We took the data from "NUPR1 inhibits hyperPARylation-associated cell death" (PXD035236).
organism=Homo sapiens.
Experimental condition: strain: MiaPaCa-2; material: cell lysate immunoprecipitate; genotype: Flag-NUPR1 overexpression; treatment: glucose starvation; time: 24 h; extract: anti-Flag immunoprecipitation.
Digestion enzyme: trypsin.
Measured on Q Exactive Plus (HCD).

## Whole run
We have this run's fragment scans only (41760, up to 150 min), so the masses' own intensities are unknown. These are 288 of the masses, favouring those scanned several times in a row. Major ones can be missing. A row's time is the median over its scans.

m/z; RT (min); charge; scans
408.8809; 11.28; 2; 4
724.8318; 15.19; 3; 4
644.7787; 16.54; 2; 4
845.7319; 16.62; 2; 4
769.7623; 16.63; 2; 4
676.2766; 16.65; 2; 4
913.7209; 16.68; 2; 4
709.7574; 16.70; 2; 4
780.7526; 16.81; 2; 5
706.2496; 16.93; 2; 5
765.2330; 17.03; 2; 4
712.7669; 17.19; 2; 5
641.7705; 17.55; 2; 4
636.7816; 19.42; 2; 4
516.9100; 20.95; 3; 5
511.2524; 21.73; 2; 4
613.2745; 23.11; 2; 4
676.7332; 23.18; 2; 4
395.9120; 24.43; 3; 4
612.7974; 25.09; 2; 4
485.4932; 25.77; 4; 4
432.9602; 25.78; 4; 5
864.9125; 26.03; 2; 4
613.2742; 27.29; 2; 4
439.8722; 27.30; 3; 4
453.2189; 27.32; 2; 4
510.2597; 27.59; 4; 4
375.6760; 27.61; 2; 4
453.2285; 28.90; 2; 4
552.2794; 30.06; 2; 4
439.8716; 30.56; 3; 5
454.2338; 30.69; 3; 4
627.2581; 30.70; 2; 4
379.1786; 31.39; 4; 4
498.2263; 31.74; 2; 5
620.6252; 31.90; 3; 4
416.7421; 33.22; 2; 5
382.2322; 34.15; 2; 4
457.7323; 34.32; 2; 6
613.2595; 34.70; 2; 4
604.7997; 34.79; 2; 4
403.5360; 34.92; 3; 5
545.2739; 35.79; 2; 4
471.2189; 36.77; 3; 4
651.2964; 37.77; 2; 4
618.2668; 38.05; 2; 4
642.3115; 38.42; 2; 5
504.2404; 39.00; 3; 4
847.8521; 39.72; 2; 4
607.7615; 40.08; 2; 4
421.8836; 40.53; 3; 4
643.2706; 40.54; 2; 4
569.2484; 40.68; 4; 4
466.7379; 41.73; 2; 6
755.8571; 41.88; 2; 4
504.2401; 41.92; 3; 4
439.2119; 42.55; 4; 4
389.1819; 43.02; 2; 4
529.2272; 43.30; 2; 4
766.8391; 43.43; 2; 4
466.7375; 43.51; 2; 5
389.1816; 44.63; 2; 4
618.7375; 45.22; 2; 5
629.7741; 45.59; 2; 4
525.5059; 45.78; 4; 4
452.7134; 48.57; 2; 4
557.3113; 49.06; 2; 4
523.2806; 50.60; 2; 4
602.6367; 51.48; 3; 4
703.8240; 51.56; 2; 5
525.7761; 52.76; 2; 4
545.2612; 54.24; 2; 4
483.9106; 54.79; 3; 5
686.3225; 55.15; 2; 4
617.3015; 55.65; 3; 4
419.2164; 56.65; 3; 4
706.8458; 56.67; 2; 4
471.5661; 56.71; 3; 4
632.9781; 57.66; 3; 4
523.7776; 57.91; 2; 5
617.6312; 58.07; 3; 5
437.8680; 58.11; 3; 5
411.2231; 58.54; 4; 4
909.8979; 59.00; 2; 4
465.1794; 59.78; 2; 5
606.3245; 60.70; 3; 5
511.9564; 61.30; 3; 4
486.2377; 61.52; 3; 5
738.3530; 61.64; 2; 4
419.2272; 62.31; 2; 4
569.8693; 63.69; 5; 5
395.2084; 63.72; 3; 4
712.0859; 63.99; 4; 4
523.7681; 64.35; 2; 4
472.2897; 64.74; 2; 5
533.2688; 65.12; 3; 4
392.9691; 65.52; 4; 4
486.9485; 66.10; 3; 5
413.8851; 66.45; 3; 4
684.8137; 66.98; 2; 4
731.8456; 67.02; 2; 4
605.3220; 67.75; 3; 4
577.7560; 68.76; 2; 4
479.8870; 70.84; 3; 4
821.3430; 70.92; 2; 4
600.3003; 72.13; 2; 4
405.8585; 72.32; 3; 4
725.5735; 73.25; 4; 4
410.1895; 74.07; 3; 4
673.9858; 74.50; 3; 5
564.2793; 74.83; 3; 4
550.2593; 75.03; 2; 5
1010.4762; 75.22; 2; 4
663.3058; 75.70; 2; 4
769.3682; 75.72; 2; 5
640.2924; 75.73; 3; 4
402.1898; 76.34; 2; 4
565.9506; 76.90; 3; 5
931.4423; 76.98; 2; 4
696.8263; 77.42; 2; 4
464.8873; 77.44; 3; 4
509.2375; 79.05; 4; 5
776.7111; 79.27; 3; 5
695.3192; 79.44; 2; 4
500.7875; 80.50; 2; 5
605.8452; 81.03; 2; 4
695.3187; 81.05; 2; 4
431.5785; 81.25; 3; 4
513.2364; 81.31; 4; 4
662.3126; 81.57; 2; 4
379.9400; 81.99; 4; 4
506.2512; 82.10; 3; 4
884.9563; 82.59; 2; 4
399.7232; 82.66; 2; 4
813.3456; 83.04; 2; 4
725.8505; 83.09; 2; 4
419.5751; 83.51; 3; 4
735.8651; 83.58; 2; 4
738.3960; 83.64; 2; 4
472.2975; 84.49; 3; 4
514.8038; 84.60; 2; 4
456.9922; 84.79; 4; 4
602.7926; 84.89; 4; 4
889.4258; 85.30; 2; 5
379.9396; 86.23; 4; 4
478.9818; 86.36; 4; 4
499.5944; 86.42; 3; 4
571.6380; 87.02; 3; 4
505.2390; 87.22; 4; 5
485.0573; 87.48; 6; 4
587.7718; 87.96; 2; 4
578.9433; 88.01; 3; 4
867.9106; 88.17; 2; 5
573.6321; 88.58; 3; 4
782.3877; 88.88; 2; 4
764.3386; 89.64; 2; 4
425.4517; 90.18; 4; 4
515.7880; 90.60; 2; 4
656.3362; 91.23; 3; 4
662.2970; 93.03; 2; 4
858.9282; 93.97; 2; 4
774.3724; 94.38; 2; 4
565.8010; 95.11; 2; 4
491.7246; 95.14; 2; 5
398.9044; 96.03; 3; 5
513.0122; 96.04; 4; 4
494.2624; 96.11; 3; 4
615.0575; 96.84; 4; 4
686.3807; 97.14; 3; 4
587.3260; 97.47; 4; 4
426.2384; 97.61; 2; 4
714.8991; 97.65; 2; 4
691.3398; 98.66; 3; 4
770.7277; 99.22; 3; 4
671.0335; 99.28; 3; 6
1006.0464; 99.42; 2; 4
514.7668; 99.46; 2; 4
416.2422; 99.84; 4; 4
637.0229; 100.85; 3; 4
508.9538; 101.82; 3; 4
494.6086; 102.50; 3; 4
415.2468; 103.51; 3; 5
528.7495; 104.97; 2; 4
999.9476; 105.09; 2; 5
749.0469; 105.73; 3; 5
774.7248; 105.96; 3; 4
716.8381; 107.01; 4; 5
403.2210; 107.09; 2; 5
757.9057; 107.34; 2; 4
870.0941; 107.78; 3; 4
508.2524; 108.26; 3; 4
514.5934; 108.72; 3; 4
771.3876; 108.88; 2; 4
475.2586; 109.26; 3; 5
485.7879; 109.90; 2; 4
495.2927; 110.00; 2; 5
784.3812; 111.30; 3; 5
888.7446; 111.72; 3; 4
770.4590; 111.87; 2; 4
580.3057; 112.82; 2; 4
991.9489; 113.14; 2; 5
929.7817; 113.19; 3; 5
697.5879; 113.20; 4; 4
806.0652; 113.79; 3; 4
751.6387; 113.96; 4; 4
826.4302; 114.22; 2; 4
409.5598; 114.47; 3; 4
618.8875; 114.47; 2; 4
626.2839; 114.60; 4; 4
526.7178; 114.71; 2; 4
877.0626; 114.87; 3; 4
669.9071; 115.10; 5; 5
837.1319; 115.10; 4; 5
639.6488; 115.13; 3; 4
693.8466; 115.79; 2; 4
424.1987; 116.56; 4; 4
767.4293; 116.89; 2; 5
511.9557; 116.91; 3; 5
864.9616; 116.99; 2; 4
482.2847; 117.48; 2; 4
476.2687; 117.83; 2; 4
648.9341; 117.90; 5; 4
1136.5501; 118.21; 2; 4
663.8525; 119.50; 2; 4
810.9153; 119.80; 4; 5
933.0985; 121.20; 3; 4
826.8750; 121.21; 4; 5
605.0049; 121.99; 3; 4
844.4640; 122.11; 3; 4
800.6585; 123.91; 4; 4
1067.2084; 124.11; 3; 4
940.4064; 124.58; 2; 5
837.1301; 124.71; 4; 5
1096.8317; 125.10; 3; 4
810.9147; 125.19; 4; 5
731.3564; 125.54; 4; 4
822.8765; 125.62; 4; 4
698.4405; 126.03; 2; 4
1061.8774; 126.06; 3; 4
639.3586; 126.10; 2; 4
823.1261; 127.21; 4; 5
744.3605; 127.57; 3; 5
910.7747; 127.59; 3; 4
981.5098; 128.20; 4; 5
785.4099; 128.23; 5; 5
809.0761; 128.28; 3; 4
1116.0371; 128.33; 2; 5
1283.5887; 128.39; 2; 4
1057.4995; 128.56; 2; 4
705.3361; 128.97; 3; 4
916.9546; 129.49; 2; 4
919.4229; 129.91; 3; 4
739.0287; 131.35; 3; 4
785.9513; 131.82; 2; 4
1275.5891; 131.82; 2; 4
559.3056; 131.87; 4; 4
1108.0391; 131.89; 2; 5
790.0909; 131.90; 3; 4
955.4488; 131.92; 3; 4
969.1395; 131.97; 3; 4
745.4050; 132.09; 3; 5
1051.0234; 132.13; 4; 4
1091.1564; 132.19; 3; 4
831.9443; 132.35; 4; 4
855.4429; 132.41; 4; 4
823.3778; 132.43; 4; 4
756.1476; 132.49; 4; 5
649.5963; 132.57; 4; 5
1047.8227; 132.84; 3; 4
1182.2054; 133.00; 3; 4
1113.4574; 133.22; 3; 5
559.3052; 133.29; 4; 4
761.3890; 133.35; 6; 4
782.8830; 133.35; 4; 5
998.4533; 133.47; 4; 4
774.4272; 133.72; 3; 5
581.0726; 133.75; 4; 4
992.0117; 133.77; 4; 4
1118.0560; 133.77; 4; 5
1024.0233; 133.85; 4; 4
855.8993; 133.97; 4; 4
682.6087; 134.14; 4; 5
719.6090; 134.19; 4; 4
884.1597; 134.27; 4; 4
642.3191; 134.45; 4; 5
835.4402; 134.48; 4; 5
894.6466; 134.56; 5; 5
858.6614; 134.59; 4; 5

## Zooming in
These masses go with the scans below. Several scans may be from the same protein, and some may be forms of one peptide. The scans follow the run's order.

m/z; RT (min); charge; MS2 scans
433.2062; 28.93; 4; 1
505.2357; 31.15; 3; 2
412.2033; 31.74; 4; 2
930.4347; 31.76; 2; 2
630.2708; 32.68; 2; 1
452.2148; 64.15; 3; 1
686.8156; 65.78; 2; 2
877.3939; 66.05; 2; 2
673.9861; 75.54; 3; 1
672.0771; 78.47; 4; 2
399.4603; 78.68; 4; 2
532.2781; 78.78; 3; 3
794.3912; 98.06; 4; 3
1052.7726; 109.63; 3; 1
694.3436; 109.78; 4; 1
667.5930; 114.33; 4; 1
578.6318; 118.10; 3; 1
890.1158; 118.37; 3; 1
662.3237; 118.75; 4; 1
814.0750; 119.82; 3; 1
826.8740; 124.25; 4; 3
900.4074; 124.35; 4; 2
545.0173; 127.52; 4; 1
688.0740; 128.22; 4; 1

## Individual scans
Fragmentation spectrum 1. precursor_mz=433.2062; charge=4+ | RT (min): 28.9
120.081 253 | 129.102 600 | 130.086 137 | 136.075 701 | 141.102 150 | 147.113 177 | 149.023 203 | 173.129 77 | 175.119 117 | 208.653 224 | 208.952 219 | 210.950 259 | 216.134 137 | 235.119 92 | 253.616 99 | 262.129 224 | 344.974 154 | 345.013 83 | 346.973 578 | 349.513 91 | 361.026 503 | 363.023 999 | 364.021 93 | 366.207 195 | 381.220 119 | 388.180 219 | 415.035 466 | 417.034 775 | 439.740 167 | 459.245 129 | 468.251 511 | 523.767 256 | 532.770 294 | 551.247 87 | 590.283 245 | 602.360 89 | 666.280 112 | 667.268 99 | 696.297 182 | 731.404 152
Likeliest peptide: SKGN[+0.9840]YDEGFGHRPHK
Match confidence: 0.95
From: LIM domain and actin-binding protein 1 (LIMA1, Q9UHB6)
Fragment ions: immonium F at 120.08 | y1-18 at 129.10 | y1-17 at 130.09 | immonium Y at 136.08 | y1 at 147.11 | b2 at 216.13 | y6^2+ at 366.21 | y3 at 381.22 | b4 at 388.18 | y7^2+ at 439.74 | y8^2+ at 468.25 | y9-18^2+ at 523.77 | y9^2+ at 532.77 | b5 at 551.25 | y10^2+ at 590.28 | b6 at 666.28 | y6 at 731.40

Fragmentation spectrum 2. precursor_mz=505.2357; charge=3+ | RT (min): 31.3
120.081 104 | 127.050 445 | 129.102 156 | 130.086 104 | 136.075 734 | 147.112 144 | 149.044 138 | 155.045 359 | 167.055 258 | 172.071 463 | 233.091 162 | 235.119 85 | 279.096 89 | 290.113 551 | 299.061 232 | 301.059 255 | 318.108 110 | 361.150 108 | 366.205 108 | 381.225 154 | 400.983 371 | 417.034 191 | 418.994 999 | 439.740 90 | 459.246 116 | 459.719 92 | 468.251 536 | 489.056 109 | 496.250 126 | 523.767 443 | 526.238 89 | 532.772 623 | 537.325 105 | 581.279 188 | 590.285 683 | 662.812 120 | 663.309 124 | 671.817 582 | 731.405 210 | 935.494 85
Relative to scan 1, this peptide measures about 216.11 Da lighter. The peaks in common include scan 1's y1, y3, y6, y6^2+, y7^2+, y8^2+, y9^2+ and y10^2+. Moved by the same mass: scan 1's b4 to 172.07 (b2 here).
Likeliest peptide: GNYDEGFGHRPHK
Match confidence: 0.99
From: LIM domain and actin-binding protein 1 (LIMA1, Q9UHB6)
Fragment ions: immonium F at 120.08 | y1-18 at 129.10 | y1-17 at 130.09 | immonium Y at 136.08 | y1 at 147.11 | b2-17 at 155.05 | b2 at 172.07 | PH internal at 235.12 | YD internal at 279.10 | b3-17 at 318.11 | y6^2+ at 366.21 | y3 at 381.23 | y7^2+ at 439.74 | y8^2+ at 468.25 | y9-18^2+ at 523.77 | y9^2+ at 532.77 | y4 at 537.33 | y10-18^2+ at 581.28 | y10^2+ at 590.29 | y11-18^2+ at 662.81 | y11-17^2+ at 663.31 | y11^2+ at 671.82 | y6 at 731.41 | y8 at 935.49

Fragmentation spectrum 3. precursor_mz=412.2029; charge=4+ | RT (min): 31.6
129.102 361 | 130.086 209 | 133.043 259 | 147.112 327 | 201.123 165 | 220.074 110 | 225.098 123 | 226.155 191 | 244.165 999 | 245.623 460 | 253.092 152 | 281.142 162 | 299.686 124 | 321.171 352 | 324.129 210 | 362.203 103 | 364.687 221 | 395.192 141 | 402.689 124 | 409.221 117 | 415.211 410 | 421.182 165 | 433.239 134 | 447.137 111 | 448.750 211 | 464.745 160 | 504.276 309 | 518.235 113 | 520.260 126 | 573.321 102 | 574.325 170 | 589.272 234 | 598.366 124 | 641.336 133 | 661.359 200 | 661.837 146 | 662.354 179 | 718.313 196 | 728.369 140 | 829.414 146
Likeliest peptide: ADHPPAEVTSHAASGAK
Match confidence: 0.99
From: LIM domain and actin-binding protein 1 (LIMA1, Q9UHB6)
Fragment ions: y1-18 at 129.10 | y1-17 at 130.09 | y1 at 147.11 | y2-17 at 201.12 | SH internal at 225.10 | DH internal at 253.09 | y7^2+ at 321.17 | b3 at 324.13 | y4 at 362.20 | y8^2+ at 364.69 | PPAE internal at 395.19 | y9^2+ at 415.21 | b4 at 421.18 | y5 at 433.24 | y10^2+ at 464.75 | y6 at 504.28 | b5 at 518.24 | y11-18^2+ at 520.26 | b6 at 589.27 | y7 at 641.34 | y14^2+ at 661.84 | b7 at 718.31 | y8 at 728.37 | y9 at 829.41

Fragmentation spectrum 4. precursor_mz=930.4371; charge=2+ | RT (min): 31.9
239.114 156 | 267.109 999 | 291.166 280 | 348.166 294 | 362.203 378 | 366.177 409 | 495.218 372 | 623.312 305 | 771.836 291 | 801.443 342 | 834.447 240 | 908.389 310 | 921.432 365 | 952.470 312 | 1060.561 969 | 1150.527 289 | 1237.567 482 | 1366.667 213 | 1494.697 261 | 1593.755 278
Likeliest peptide: HEVEKSEISENTDASGK
Match confidence: 0.99
From: LIM domain and actin-binding protein 1 (LIMA1, Q9UHB6)
Fragment ions: a2 at 239.11 | b2 at 267.11 | y3 at 291.17 | b3-18 at 348.17 | y4 at 362.20 | b3 at 366.18 | b4 at 495.22 | b5 at 623.31 | y9 at 908.39 | precursor-18^2+ at 921.43 | b8 at 952.47 | y11 at 1150.53 | y12 at 1237.57 | y14 at 1494.70 | y15 at 1593.76

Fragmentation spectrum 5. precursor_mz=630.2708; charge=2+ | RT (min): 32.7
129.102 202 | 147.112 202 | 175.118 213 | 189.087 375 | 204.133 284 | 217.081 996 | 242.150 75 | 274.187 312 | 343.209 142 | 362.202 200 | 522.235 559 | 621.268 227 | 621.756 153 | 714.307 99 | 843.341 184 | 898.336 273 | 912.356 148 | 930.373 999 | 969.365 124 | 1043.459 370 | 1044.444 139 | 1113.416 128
Likeliest peptide: SEISENTDASGK and a sodium ion in place of a proton (+21.982 Da), position not fixed by the fragments
Match confidence: 0.90
From: LIM domain and actin-binding protein 1 (LIMA1, Q9UHB6)
Fragment ions: y1-18 at 129.10 | y1 at 147.11 | a2 at 189.09 | y2 at 204.13 | b2 at 217.08 | y4 at 362.20 | y10^2+ at 522.24 | precursor-18^2+ at 621.27 | precursor-17^2+ at 621.76 | y7 at 714.31 | y8 at 843.34 | b8 at 898.34 | y9-18 at 912.36 | y9 at 930.37 | b9 at 969.37 | y10 at 1043.46 | b11 at 1113.42

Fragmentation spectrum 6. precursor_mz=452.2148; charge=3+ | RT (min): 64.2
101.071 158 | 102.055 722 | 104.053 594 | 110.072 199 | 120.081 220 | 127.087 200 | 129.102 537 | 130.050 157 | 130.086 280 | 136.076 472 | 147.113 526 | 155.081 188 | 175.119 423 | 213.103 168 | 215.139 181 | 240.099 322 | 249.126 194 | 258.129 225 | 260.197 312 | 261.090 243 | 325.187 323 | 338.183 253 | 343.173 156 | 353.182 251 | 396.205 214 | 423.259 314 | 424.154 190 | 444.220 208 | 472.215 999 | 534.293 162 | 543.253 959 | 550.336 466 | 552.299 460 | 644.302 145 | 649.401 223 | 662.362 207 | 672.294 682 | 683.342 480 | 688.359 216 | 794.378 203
Likeliest peptide: ARDEAEMEYLK
Match confidence: 0.99
From: Merlin (NF2, P35240)
Fragment ions: immonium E at 102.06 | immonium M at 104.05 | y1-18 at 129.10 | y1-17 at 130.09 | immonium Y at 136.08 | y1 at 147.11 | y2 at 260.20 | EM internal at 261.09 | b3 at 343.17 | y3 at 423.26 | MEY internal at 424.15 | a4 at 444.22 | b4 at 472.22 | y4-18 at 534.29 | b5 at 543.25 | y4 at 552.30 | a6 at 644.30 | b6 at 672.29 | y5 at 683.34 | y6-18 at 794.38

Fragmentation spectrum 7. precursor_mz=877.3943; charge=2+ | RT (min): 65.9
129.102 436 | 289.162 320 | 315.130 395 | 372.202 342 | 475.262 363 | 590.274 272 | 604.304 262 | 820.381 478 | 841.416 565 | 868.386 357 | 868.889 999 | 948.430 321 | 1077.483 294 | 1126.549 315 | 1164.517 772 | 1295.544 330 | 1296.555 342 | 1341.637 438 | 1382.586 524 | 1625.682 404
Likeliest peptide: KGWSMSEQSEESVGGR
Match confidence: 0.99
From: LIM domain and actin-binding protein 1 (LIMA1, Q9UHB6)
Fragment ions: y3 at 289.16 | b3 at 372.20 | y5 at 475.26 | b5 at 590.27 | y6 at 604.30 | y8 at 820.38 | precursor-18^2+ at 868.39 | precursor-17^2+ at 868.89 | y9 at 948.43 | y10 at 1077.48 | y11 at 1164.52 | y12 at 1295.54 | y12 M+1 at 1296.56 | y13 at 1382.59 | y15 at 1625.68

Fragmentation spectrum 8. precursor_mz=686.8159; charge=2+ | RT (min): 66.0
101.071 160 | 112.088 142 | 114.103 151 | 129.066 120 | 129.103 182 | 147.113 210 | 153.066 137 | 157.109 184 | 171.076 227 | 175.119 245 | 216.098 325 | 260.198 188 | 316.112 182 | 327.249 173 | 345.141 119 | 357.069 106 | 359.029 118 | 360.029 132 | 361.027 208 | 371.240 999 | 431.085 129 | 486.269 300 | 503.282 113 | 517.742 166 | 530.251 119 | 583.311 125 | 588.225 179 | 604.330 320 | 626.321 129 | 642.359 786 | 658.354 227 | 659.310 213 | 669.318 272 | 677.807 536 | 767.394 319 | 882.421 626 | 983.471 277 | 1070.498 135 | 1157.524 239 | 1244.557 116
Likeliest peptide: QSSSTN[+0.9840]YTNELK
Match confidence: 0.99
From: LIM domain and actin-binding protein 1 (LIMA1, Q9UHB6)
Fragment ions: a1 at 101.07 | y1-18 at 129.10 | y1 at 147.11 | b2 at 216.10 | y2 at 260.20 | TNE internal at 345.14 | y4 at 503.28 | b6-18 at 588.23 | y5 at 604.33 | precursor-18^2+ at 677.81 | y6 at 767.39 | y7 at 882.42 | y8 at 983.47 | y9 at 1070.50 | y10 at 1157.52 | y11 at 1244.56

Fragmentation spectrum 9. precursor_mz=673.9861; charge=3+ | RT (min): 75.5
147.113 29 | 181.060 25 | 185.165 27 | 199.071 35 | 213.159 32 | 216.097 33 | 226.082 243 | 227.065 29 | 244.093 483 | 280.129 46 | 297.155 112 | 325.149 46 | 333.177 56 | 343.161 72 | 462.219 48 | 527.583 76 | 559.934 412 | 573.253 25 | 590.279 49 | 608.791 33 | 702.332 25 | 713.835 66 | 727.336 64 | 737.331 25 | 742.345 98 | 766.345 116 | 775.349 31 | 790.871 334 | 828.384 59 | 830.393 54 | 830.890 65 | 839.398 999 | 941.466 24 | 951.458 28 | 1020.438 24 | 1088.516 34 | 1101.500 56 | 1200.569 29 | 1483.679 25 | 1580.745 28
Likeliest peptide: ENVPPGPEVC[+57.0215]ITHQEGEK
Match confidence: 0.99
From: LIM domain and actin-binding protein 1 (LIMA1, Q9UHB6)
Fragment ions: y1 at 147.11 | a2 at 216.10 | b2-18 at 226.08 | b2-17 at 227.07 | b2 at 244.09 | b3-18 at 325.15 | y3 at 333.18 | b3 at 343.16 | y4 at 462.22 | y15^3+ at 559.93 | y5-17 at 573.25 | y5 at 590.28 | y12^2+ at 713.84 | y6 at 727.34 | y13^2+ at 742.35 | y14^2+ at 790.87 | y7 at 828.38 | y15-18^2+ at 830.39 | y15-17^2+ at 830.89 | y15^2+ at 839.40 | y8 at 941.47 | y9 at 1101.50 | y10 at 1200.57 | y13 at 1483.68 | y14 at 1580.75

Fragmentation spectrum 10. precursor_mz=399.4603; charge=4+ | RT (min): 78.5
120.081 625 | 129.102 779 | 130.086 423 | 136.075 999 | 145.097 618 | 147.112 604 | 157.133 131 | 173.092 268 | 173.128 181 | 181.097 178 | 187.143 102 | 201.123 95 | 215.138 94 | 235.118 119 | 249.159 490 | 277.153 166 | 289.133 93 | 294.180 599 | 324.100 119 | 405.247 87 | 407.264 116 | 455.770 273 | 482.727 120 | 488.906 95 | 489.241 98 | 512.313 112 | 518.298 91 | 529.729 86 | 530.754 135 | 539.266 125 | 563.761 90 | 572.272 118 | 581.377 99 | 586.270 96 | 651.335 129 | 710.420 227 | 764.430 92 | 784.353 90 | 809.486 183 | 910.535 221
Likeliest peptide: IYC[+57.0215]KPHFNQLFK
Match confidence: 0.90
From: LIM domain and actin-binding protein 1 (LIMA1, Q9UHB6)
Fragment ions: immonium F at 120.08 | y1-18 at 129.10 | y1-17 at 130.09 | immonium Y at 136.08 | y1 at 147.11 | PH internal at 235.12 | a2 at 249.16 | b2 at 277.15 | C[+57.0215]K internal at 289.13 | y2 at 294.18 | YC[+57.0215] internal at 324.10 | y3 at 407.26 | y4-17 at 518.30 | b8^2+ at 530.75 | b9-17^2+ at 586.27

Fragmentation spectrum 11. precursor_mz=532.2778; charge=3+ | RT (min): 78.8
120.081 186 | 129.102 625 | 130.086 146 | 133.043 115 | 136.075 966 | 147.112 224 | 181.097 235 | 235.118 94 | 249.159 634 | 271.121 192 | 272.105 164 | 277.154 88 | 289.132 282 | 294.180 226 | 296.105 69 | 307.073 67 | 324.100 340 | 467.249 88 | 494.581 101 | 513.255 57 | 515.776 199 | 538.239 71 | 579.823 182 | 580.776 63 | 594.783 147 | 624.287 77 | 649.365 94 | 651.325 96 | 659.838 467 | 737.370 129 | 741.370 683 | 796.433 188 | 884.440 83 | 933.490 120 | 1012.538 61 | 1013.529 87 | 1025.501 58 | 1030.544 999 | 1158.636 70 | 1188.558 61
The same neutral mass as scan 10, at another charge and at about the same time. Shared peaks include scan 10's b2, y1 and y2.
Likeliest peptide: IYC[+57.0215]KPHFNQLFK
Match confidence: 0.99
From: LIM domain and actin-binding protein 1 (LIMA1, Q9UHB6)
Fragment ions: immonium F at 120.08 | y1-18 at 129.10 | y1-17 at 130.09 | immonium C(cam) at 133.04 | immonium Y at 136.08 | y1 at 147.11 | PH internal at 235.12 | a2 at 249.16 | b2 at 277.15 | C[+57.0215]K internal at 289.13 | y2 at 294.18 | YC[+57.0215]-28 internal at 296.11 | YC[+57.0215] internal at 324.10 | y7^2+ at 467.25 | y11^3+ at 494.58 | y8^2+ at 515.78 | y9^2+ at 579.82 | b9^2+ at 594.78 | PHFNQ internal at 624.29 | y5 at 649.37 | b10^2+ at 651.33 | y10^2+ at 659.84 | PHFNQL internal at 737.37 | y11^2+ at 741.37 | y6 at 796.43 | y7 at 933.49 | y8 at 1030.54 | y9 at 1158.64 | b9 at 1188.56

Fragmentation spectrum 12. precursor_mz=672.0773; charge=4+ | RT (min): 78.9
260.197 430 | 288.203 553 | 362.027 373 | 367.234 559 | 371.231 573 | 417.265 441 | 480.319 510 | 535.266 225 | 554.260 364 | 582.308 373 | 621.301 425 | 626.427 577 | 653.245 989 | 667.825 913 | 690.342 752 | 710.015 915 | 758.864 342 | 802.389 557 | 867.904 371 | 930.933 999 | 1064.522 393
Likeliest peptide: KWENPGLGAESHTDSLRN[+0.9840]SSTEIR
Match confidence: 0.80
Alternatives: something else, probability 0.20
From: LIM domain and actin-binding protein 1 (LIMA1, Q9UHB6), if the peptide is right
Fragment ions: y2 at 288.20 | y14^3+ at 535.27 | y10^2+ at 582.31 | precursor-17^4+ at 667.83 | y12^2+ at 690.34 | y20^3+ at 710.02 | y13^2+ at 758.86 | y14^2+ at 802.39 | y17^2+ at 930.93 | y20^2+ at 1064.52

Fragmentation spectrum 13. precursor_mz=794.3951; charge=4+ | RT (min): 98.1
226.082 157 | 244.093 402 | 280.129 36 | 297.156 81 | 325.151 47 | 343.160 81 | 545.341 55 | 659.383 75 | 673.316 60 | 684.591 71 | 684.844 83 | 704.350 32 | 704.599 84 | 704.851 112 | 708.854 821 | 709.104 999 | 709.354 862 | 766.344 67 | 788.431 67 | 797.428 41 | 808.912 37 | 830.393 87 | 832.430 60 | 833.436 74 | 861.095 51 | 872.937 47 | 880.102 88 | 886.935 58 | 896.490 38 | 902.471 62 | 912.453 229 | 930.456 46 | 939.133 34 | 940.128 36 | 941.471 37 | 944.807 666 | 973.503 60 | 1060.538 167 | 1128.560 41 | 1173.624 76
Compared with scan 9, the neutral mass is about 1154.61 Da heavier. Shared peaks include that scan's b2 and b3. Moved by the same mass, divided by the ion's charge: scan 9's y15^3+ to 944.81 (y26^3+ here).
Likeliest peptide: ENVPPGPEVC[+57.0215]ITHQEGEKISANENSLAVR
Match confidence: 0.99
From: LIM domain and actin-binding protein 1 (LIMA1, Q9UHB6)
Fragment ions: b2-18 at 226.08 | b2 at 244.09 | b3-18 at 325.15 | b3 at 343.16 | y5 at 545.34 | y6 at 659.38 | y26^4+ at 708.85 | y26^4+ M+1 at 709.10 | y26^4+ M+2 at 709.35 | y7 at 788.43 | y15^2+ at 808.91 | y23^3+ at 861.10 | y16^2+ at 872.94 | y24^3+ at 880.10 | y8 at 902.47 | y25^3+ at 912.45 | y17^2+ at 941.47 | y26^3+ at 944.81 | y9 at 973.50 | y10 at 1060.54 | y20^2+ at 1128.56 | y11 at 1173.62

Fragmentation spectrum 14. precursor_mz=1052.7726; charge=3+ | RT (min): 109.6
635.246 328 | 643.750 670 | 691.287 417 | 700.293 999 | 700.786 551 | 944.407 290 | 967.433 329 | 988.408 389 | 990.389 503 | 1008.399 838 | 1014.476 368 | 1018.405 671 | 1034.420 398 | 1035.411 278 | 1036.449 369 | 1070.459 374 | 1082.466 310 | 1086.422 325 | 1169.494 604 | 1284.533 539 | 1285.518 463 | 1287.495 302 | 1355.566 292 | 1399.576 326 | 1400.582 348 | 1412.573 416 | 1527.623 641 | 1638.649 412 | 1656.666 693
Likeliest peptide: EGHSLEM[+15.9949]ENENLVEN[+0.9840]GADSDEDDNSFLK with an M+2 precursor
Match confidence: 0.90
From: LIM domain and actin-binding protein 1 (LIMA1, Q9UHB6)
Fragment ions: b11-17^2+ at 635.25 | b11^2+ at 643.75 | b12-18^2+ at 691.29 | b12^2+ at 700.29 | y8 at 967.43 | y9 at 1082.47 | y10 at 1169.49 | y11 at 1284.53 | y12 at 1355.57 | b12 at 1399.58 | b12 M+1 at 1400.58 | y13 at 1412.57 | y14 at 1527.62 | y15-18 at 1638.65 | y15 at 1656.67

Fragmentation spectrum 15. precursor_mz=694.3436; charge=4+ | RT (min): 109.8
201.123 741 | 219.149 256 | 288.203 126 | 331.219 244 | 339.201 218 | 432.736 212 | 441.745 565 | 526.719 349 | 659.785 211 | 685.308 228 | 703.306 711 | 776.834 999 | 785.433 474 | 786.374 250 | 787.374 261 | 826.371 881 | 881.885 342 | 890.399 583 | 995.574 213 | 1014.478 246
Likeliest peptide: KIHFSTAPIQVFSTYSNEDYDRR
Match confidence: 0.90
From: Neurabin-2 (PPP1R9B, Q96SB3)
Fragment ions: y2 at 331.22 | PIQ internal at 339.20 | b8-18^2+ at 432.74 | b8^2+ at 441.75 | y10^2+ at 659.79 | y11^2+ at 703.31 | y12^2+ at 776.83 | b7 at 785.43 | y13^2+ at 826.37 | y14-17^2+ at 881.89 | y14^2+ at 890.40 | b9 at 995.57

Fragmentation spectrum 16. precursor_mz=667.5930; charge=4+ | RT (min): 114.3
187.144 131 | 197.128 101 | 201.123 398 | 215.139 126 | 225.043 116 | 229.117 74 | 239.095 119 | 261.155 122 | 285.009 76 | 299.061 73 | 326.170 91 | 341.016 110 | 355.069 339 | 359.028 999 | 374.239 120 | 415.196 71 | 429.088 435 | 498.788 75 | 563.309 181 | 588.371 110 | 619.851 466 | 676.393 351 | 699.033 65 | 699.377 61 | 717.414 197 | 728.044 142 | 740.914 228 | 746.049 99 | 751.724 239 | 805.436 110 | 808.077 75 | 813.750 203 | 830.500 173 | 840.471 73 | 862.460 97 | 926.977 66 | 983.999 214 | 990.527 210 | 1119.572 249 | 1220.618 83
Likeliest peptide: DLWASKNENEEILERPAQLANAR
Match confidence: 0.99
From: LIM domain and actin-binding protein 1 (LIMA1, Q9UHB6)
Fragment ions: a2 at 201.12 | b2 at 229.12 | b3 at 415.20 | y9^2+ at 498.79 | y10^2+ at 563.31 | y11^2+ at 619.85 | y12^2+ at 676.39 | y18^3+ at 699.03 | y19^3+ at 728.04 | y13^2+ at 740.91 | y20^3+ at 751.72 | y14^2+ at 805.44 | b21^3+ at 808.08 | y21^3+ at 813.75 | y8 at 840.47 | y15^2+ at 862.46 | y16^2+ at 926.98 | y17^2+ at 984.00

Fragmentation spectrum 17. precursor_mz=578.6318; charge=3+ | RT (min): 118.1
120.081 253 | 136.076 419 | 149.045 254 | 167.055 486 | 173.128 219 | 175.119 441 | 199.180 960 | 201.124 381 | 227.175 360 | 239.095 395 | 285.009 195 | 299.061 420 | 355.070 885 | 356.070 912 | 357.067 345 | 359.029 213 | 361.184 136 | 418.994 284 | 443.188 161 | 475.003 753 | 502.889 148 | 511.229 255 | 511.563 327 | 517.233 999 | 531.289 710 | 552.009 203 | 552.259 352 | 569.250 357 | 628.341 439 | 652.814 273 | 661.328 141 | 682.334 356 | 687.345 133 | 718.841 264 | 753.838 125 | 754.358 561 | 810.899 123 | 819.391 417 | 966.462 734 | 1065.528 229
Likeliest peptide: LLAN[+0.9840]QQVFHISC[+57.0215]FR
Match confidence: 0.95
From: LIM domain and actin-binding protein 1 (LIMA1, Q9UHB6)
Fragment ions: immonium F at 120.08 | y1 at 175.12 | a2 at 199.18 | b2 at 227.18 | AN[+0.9840]QQ internal at 443.19 | y4 at 569.25 | y10-17^2+ at 652.81 | y10^2+ at 661.33 | y5 at 682.33 | y11^2+ at 718.84 | y12^2+ at 754.36 | y13^2+ at 810.90 | y6 at 819.39 | y7 at 966.46 | y8 at 1065.53

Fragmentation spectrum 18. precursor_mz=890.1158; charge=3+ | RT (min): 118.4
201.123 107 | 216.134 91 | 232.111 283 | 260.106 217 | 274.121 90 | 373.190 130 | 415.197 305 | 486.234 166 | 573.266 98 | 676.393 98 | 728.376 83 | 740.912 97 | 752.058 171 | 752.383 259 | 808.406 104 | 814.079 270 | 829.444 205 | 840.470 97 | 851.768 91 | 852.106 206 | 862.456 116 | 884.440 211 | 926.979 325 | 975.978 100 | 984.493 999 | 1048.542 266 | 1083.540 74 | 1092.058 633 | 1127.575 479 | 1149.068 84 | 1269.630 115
Relative to scan 16, this peptide measures about 0.98 Da heavier. Recurring here: that scan's b3, y8, y12^2+, y13^2+, y15^2+ and y16^2+. Moved by the same mass, divided by the ion's charge: scan 16's y17^2+ to 984.49, y21^3+ to 814.08.
Likeliest peptide: DLWASKN[+0.9840]ENEEILERPAQLANAR
Match confidence: 0.90
From: LIM domain and actin-binding protein 1 (LIMA1, Q9UHB6)
Fragment ions: a2 at 201.12 | SK internal at 216.13 | b3 at 415.20 | b4 at 486.23 | b5 at 573.27 | y12^2+ at 676.39 | y13^2+ at 740.91 | y21^3+ at 814.08 | y8 at 840.47 | y22^3+ at 851.77 | y22^3+ M+1 at 852.11 | y15^2+ at 862.46 | precursor-17^3+ at 884.44 | y16^2+ at 926.98 | y17-17^2+ at 975.98 | y17^2+ at 984.49 | y18^2+ at 1048.54 | y19-17^2+ at 1083.54 | y19^2+ at 1092.06 | y20^2+ at 1127.58

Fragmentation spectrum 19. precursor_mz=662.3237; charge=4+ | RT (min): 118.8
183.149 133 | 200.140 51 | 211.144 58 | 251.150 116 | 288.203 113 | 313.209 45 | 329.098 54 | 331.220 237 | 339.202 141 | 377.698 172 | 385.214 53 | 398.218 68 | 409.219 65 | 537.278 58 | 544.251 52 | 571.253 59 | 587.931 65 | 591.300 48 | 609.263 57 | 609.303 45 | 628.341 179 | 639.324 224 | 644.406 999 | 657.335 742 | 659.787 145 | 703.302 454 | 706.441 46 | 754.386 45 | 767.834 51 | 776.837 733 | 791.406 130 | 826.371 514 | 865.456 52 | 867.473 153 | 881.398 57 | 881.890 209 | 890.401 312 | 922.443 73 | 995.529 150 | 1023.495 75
Against scan 15, the neutral mass is about 128.08 Da lighter. Recurring here: scan 15's y2, y10^2+, y11^2+, y12^2+, y13^2+ and y14^2+. Moved by the same mass, divided by the ion's charge: scan 15's b8^2+ to 377.70 (b7^2+ here).
Likeliest peptide: IHFSTAPIQVFSTYSNEDYDRR
Match confidence: 0.90
From: Neurabin-2 (PPP1R9B, Q96SB3)
Fragment ions: PI-28 internal at 183.15 | PI internal at 211.14 | b2 at 251.15 | y2-18 at 313.21 | y2 at 331.22 | PIQ internal at 339.20 | b7^2+ at 377.70 | b3 at 398.22 | y4-18 at 591.30 | y9^2+ at 609.26 | b6-18 at 639.32 | b6 at 657.34 | y10^2+ at 659.79 | y11^2+ at 703.30 | b7 at 754.39 | y12-18^2+ at 767.83 | y12^2+ at 776.84 | y13^2+ at 826.37 | b8 at 867.47 | y14-18^2+ at 881.40 | y14-17^2+ at 881.89 | y14^2+ at 890.40 | b9 at 995.53

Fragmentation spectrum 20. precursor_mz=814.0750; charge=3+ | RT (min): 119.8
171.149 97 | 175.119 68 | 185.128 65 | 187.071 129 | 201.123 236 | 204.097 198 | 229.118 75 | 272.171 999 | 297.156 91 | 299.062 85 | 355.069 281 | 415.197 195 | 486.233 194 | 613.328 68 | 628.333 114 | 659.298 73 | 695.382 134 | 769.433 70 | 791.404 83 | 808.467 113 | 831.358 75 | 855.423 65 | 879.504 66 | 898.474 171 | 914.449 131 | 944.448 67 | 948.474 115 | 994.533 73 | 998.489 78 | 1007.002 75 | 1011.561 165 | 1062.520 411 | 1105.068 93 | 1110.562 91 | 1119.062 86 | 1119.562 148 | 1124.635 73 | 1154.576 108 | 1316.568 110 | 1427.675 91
Relative to scan 16, this peptide measures about 227.14 Da lighter. The peaks in common include that scan's b2 and b3. Moved by the same mass: that scan's y8 to 613.33 (y6 here).
Likeliest peptide: DLWASKNENEEILERPAQLAN
Match confidence: 0.99
From: LIM domain and actin-binding protein 1 (LIMA1, Q9UHB6)
Fragment ions: LA internal at 185.13 | y2-17 at 187.07 | a2 at 201.12 | y2 at 204.10 | b2 at 229.12 | PAQ internal at 297.16 | b3 at 415.20 | b4 at 486.23 | y6 at 613.33 | y7 at 769.43 | y8 at 898.47 | b15^2+ at 914.45 | b8 at 944.45 | y9-17 at 994.53 | b17^2+ at 998.49 | y9 at 1011.56 | b18^2+ at 1062.52 | b19-17^2+ at 1110.56 | b19^2+ at 1119.06 | b19^2+ M+1 at 1119.56 | y10 at 1124.64 | b20^2+ at 1154.58 | b11 at 1316.57

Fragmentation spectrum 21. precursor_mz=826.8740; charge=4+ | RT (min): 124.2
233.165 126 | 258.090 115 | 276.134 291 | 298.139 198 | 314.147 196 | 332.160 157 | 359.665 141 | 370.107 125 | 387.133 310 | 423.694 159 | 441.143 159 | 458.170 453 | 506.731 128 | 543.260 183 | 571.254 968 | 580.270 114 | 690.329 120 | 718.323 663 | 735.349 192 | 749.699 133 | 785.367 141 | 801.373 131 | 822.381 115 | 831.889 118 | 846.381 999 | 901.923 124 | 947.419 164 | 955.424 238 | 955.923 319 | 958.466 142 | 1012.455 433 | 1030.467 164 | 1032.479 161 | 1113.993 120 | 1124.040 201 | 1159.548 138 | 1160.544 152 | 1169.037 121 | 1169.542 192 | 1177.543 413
Likeliest peptide: C[+57.0215]PEALFQPC[+57.0215]FLGMESC[+57.0215]GIHETTFNSIMK
Match confidence: 0.60
Alternatives: something else, probability 0.40
From: POTE ankyrin domain family member E (POTEE, Q6S8J3) (or a close relative), if the peptide is right
Fragment ions: b2 at 258.09 | PEA internal at 298.14 | b3 at 387.13 | b4 at 458.17 | a5 at 543.26 | b5 at 571.25 | a6 at 690.33 | b6 at 718.32 | b7 at 846.38

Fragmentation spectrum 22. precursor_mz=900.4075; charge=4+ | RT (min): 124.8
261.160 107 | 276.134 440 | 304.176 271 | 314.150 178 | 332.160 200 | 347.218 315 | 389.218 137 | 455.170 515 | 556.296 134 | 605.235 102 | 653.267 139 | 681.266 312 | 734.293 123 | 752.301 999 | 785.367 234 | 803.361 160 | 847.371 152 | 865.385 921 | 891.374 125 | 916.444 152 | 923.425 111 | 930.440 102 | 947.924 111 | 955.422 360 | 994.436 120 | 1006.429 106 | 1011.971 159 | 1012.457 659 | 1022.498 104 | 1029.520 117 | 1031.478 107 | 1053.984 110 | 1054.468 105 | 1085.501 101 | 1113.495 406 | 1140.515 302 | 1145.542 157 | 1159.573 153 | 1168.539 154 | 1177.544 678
Likeliest peptide: FRC[+47.9847]PEALFQPC[+57.0215]FLGMESC[+57.0215]GIHETTFNSIMK
Match confidence: 0.40
Alternatives: something else, probability 0.60
From: POTE ankyrin domain family member E (POTEE, Q6S8J3) (or a close relative), if the peptide is right
Fragment ions: LF internal at 261.16 | FQ internal at 276.13 | b2 at 304.18 | LFQ internal at 389.22 | b3 at 455.17 | a5 at 653.27 | b5 at 681.27 | b6-18 at 734.29 | b6 at 752.30 | b7-18 at 847.37 | b7 at 865.39 | b8-18 at 994.44 | b8 at 1012.46 | b9 at 1140.52

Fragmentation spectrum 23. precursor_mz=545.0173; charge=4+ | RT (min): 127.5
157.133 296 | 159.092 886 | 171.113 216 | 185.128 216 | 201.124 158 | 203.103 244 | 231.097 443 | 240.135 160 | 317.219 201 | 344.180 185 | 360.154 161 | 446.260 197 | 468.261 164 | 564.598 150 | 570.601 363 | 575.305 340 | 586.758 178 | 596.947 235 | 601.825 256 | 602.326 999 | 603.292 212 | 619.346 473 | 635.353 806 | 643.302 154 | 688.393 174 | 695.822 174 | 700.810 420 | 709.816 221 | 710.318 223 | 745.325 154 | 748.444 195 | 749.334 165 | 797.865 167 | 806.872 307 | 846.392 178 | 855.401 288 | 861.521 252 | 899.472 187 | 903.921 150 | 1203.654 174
Likeliest peptide: no confident match

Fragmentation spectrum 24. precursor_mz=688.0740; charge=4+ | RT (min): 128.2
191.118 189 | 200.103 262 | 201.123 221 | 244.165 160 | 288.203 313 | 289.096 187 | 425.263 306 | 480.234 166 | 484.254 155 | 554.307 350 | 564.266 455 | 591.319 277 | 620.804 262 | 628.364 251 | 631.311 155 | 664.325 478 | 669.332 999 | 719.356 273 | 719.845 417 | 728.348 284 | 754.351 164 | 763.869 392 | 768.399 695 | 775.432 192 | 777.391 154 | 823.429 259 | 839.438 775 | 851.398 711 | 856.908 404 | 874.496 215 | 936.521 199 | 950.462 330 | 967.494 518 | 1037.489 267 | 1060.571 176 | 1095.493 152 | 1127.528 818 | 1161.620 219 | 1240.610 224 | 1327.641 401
Likeliest peptide: MEKLEGYWGEAQSLC[+57.0215]QAVDEHLR
Match confidence: 0.99
From: Neurabin-2 (PPP1R9B, Q96SB3)
Fragment ions: AQ internal at 200.10 | SL internal at 201.12 | y2 at 288.20 | C[+57.0215]Q internal at 289.10 | y3 at 425.26 | y8^2+ at 484.25 | y4 at 554.31 | y9^2+ at 564.27 | y10^2+ at 620.80 | b5 at 631.31 | y11^2+ at 664.33 | y5 at 669.33 | y12-18^2+ at 719.36 | y12-17^2+ at 719.85 | y12^2+ at 728.35 | y13^2+ at 763.87 | y6 at 768.40 | y7 at 839.44 | b7 at 851.40 | y15^2+ at 856.91 | y8-17 at 950.46 | y8 at 967.49 | y9 at 1127.53 | y10 at 1240.61 | y11 at 1327.64

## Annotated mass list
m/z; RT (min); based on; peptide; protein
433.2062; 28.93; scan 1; SKGN[+0.9840]YDEGFGHRPHK; LIMA1
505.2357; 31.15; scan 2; GNYDEGFGHRPHK; LIMA1
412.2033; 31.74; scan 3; ADHPPAEVTSHAASGAK; LIMA1
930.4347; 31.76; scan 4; HEVEKSEISENTDASGK; LIMA1
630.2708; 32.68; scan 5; SEISENTDASGK with a sodium ion in place of a proton (+21.982 Da) (unlocalised); LIMA1
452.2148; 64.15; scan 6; ARDEAEMEYLK; NF2
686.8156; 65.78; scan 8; QSSSTN[+0.9840]YTNELK; LIMA1
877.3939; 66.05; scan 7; KGWSMSEQSEESVGGR; LIMA1
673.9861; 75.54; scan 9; ENVPPGPEVC[+57.0215]ITHQEGEK; LIMA1
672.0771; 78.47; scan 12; KWENPGLGAESHTDSLRN[+0.9840]SSTEIR (uncertain); LIMA1, if the peptide is right
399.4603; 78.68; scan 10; IYC[+57.0215]KPHFNQLFK; LIMA1
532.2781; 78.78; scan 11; IYC[+57.0215]KPHFNQLFK; LIMA1
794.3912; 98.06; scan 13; ENVPPGPEVC[+57.0215]ITHQEGEKISANENSLAVR; LIMA1
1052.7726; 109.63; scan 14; EGHSLEM[+15.9949]ENENLVEN[+0.9840]GADSDEDDNSFLK with an M+2 precursor; LIMA1
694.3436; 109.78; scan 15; KIHFSTAPIQVFSTYSNEDYDRR; PPP1R9B
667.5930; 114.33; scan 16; DLWASKNENEEILERPAQLANAR; LIMA1
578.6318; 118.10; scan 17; LLAN[+0.9840]QQVFHISC[+57.0215]FR; LIMA1
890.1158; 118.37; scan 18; DLWASKN[+0.9840]ENEEILERPAQLANAR; LIMA1
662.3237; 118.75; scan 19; IHFSTAPIQVFSTYSNEDYDRR; PPP1R9B
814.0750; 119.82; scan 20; DLWASKNENEEILERPAQLAN; LIMA1
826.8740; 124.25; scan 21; C[+57.0215]PEALFQPC[+57.0215]FLGMESC[+57.0215]GIHETTFNSIMK (uncertain); POTEE (or a close relative), if the peptide is right
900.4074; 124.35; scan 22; FRC[+47.9847]PEALFQPC[+57.0215]FLGMESC[+57.0215]GIHETTFNSIMK (only a guess); POTEE (or a close relative), if the peptide is right
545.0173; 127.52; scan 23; no label; -
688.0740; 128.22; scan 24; MEKLEGYWGEAQSLC[+57.0215]QAVDEHLR; PPP1R9B

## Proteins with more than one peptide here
- Scans 1, 2, 3, 4, 5, 7, 8, 9, 10, 11, 13, 14, 16, 17, 18 and 20: 14 peptides of LIM domain and actin-binding protein 1 (LIMA1, Q9UHB6). These scans cover residues 101-117, 170-186, 281-292, 307-335, 403-416, 436-485, 614-629 and 668-695 of its 759 residues. Scan 12 may belong here too.
- Scans 15, 19 and 24: 3 peptides of Neurabin-2 (PPP1R9B, Q96SB3). These scans cover residues 448-470 and 720-742 of its 817 residues.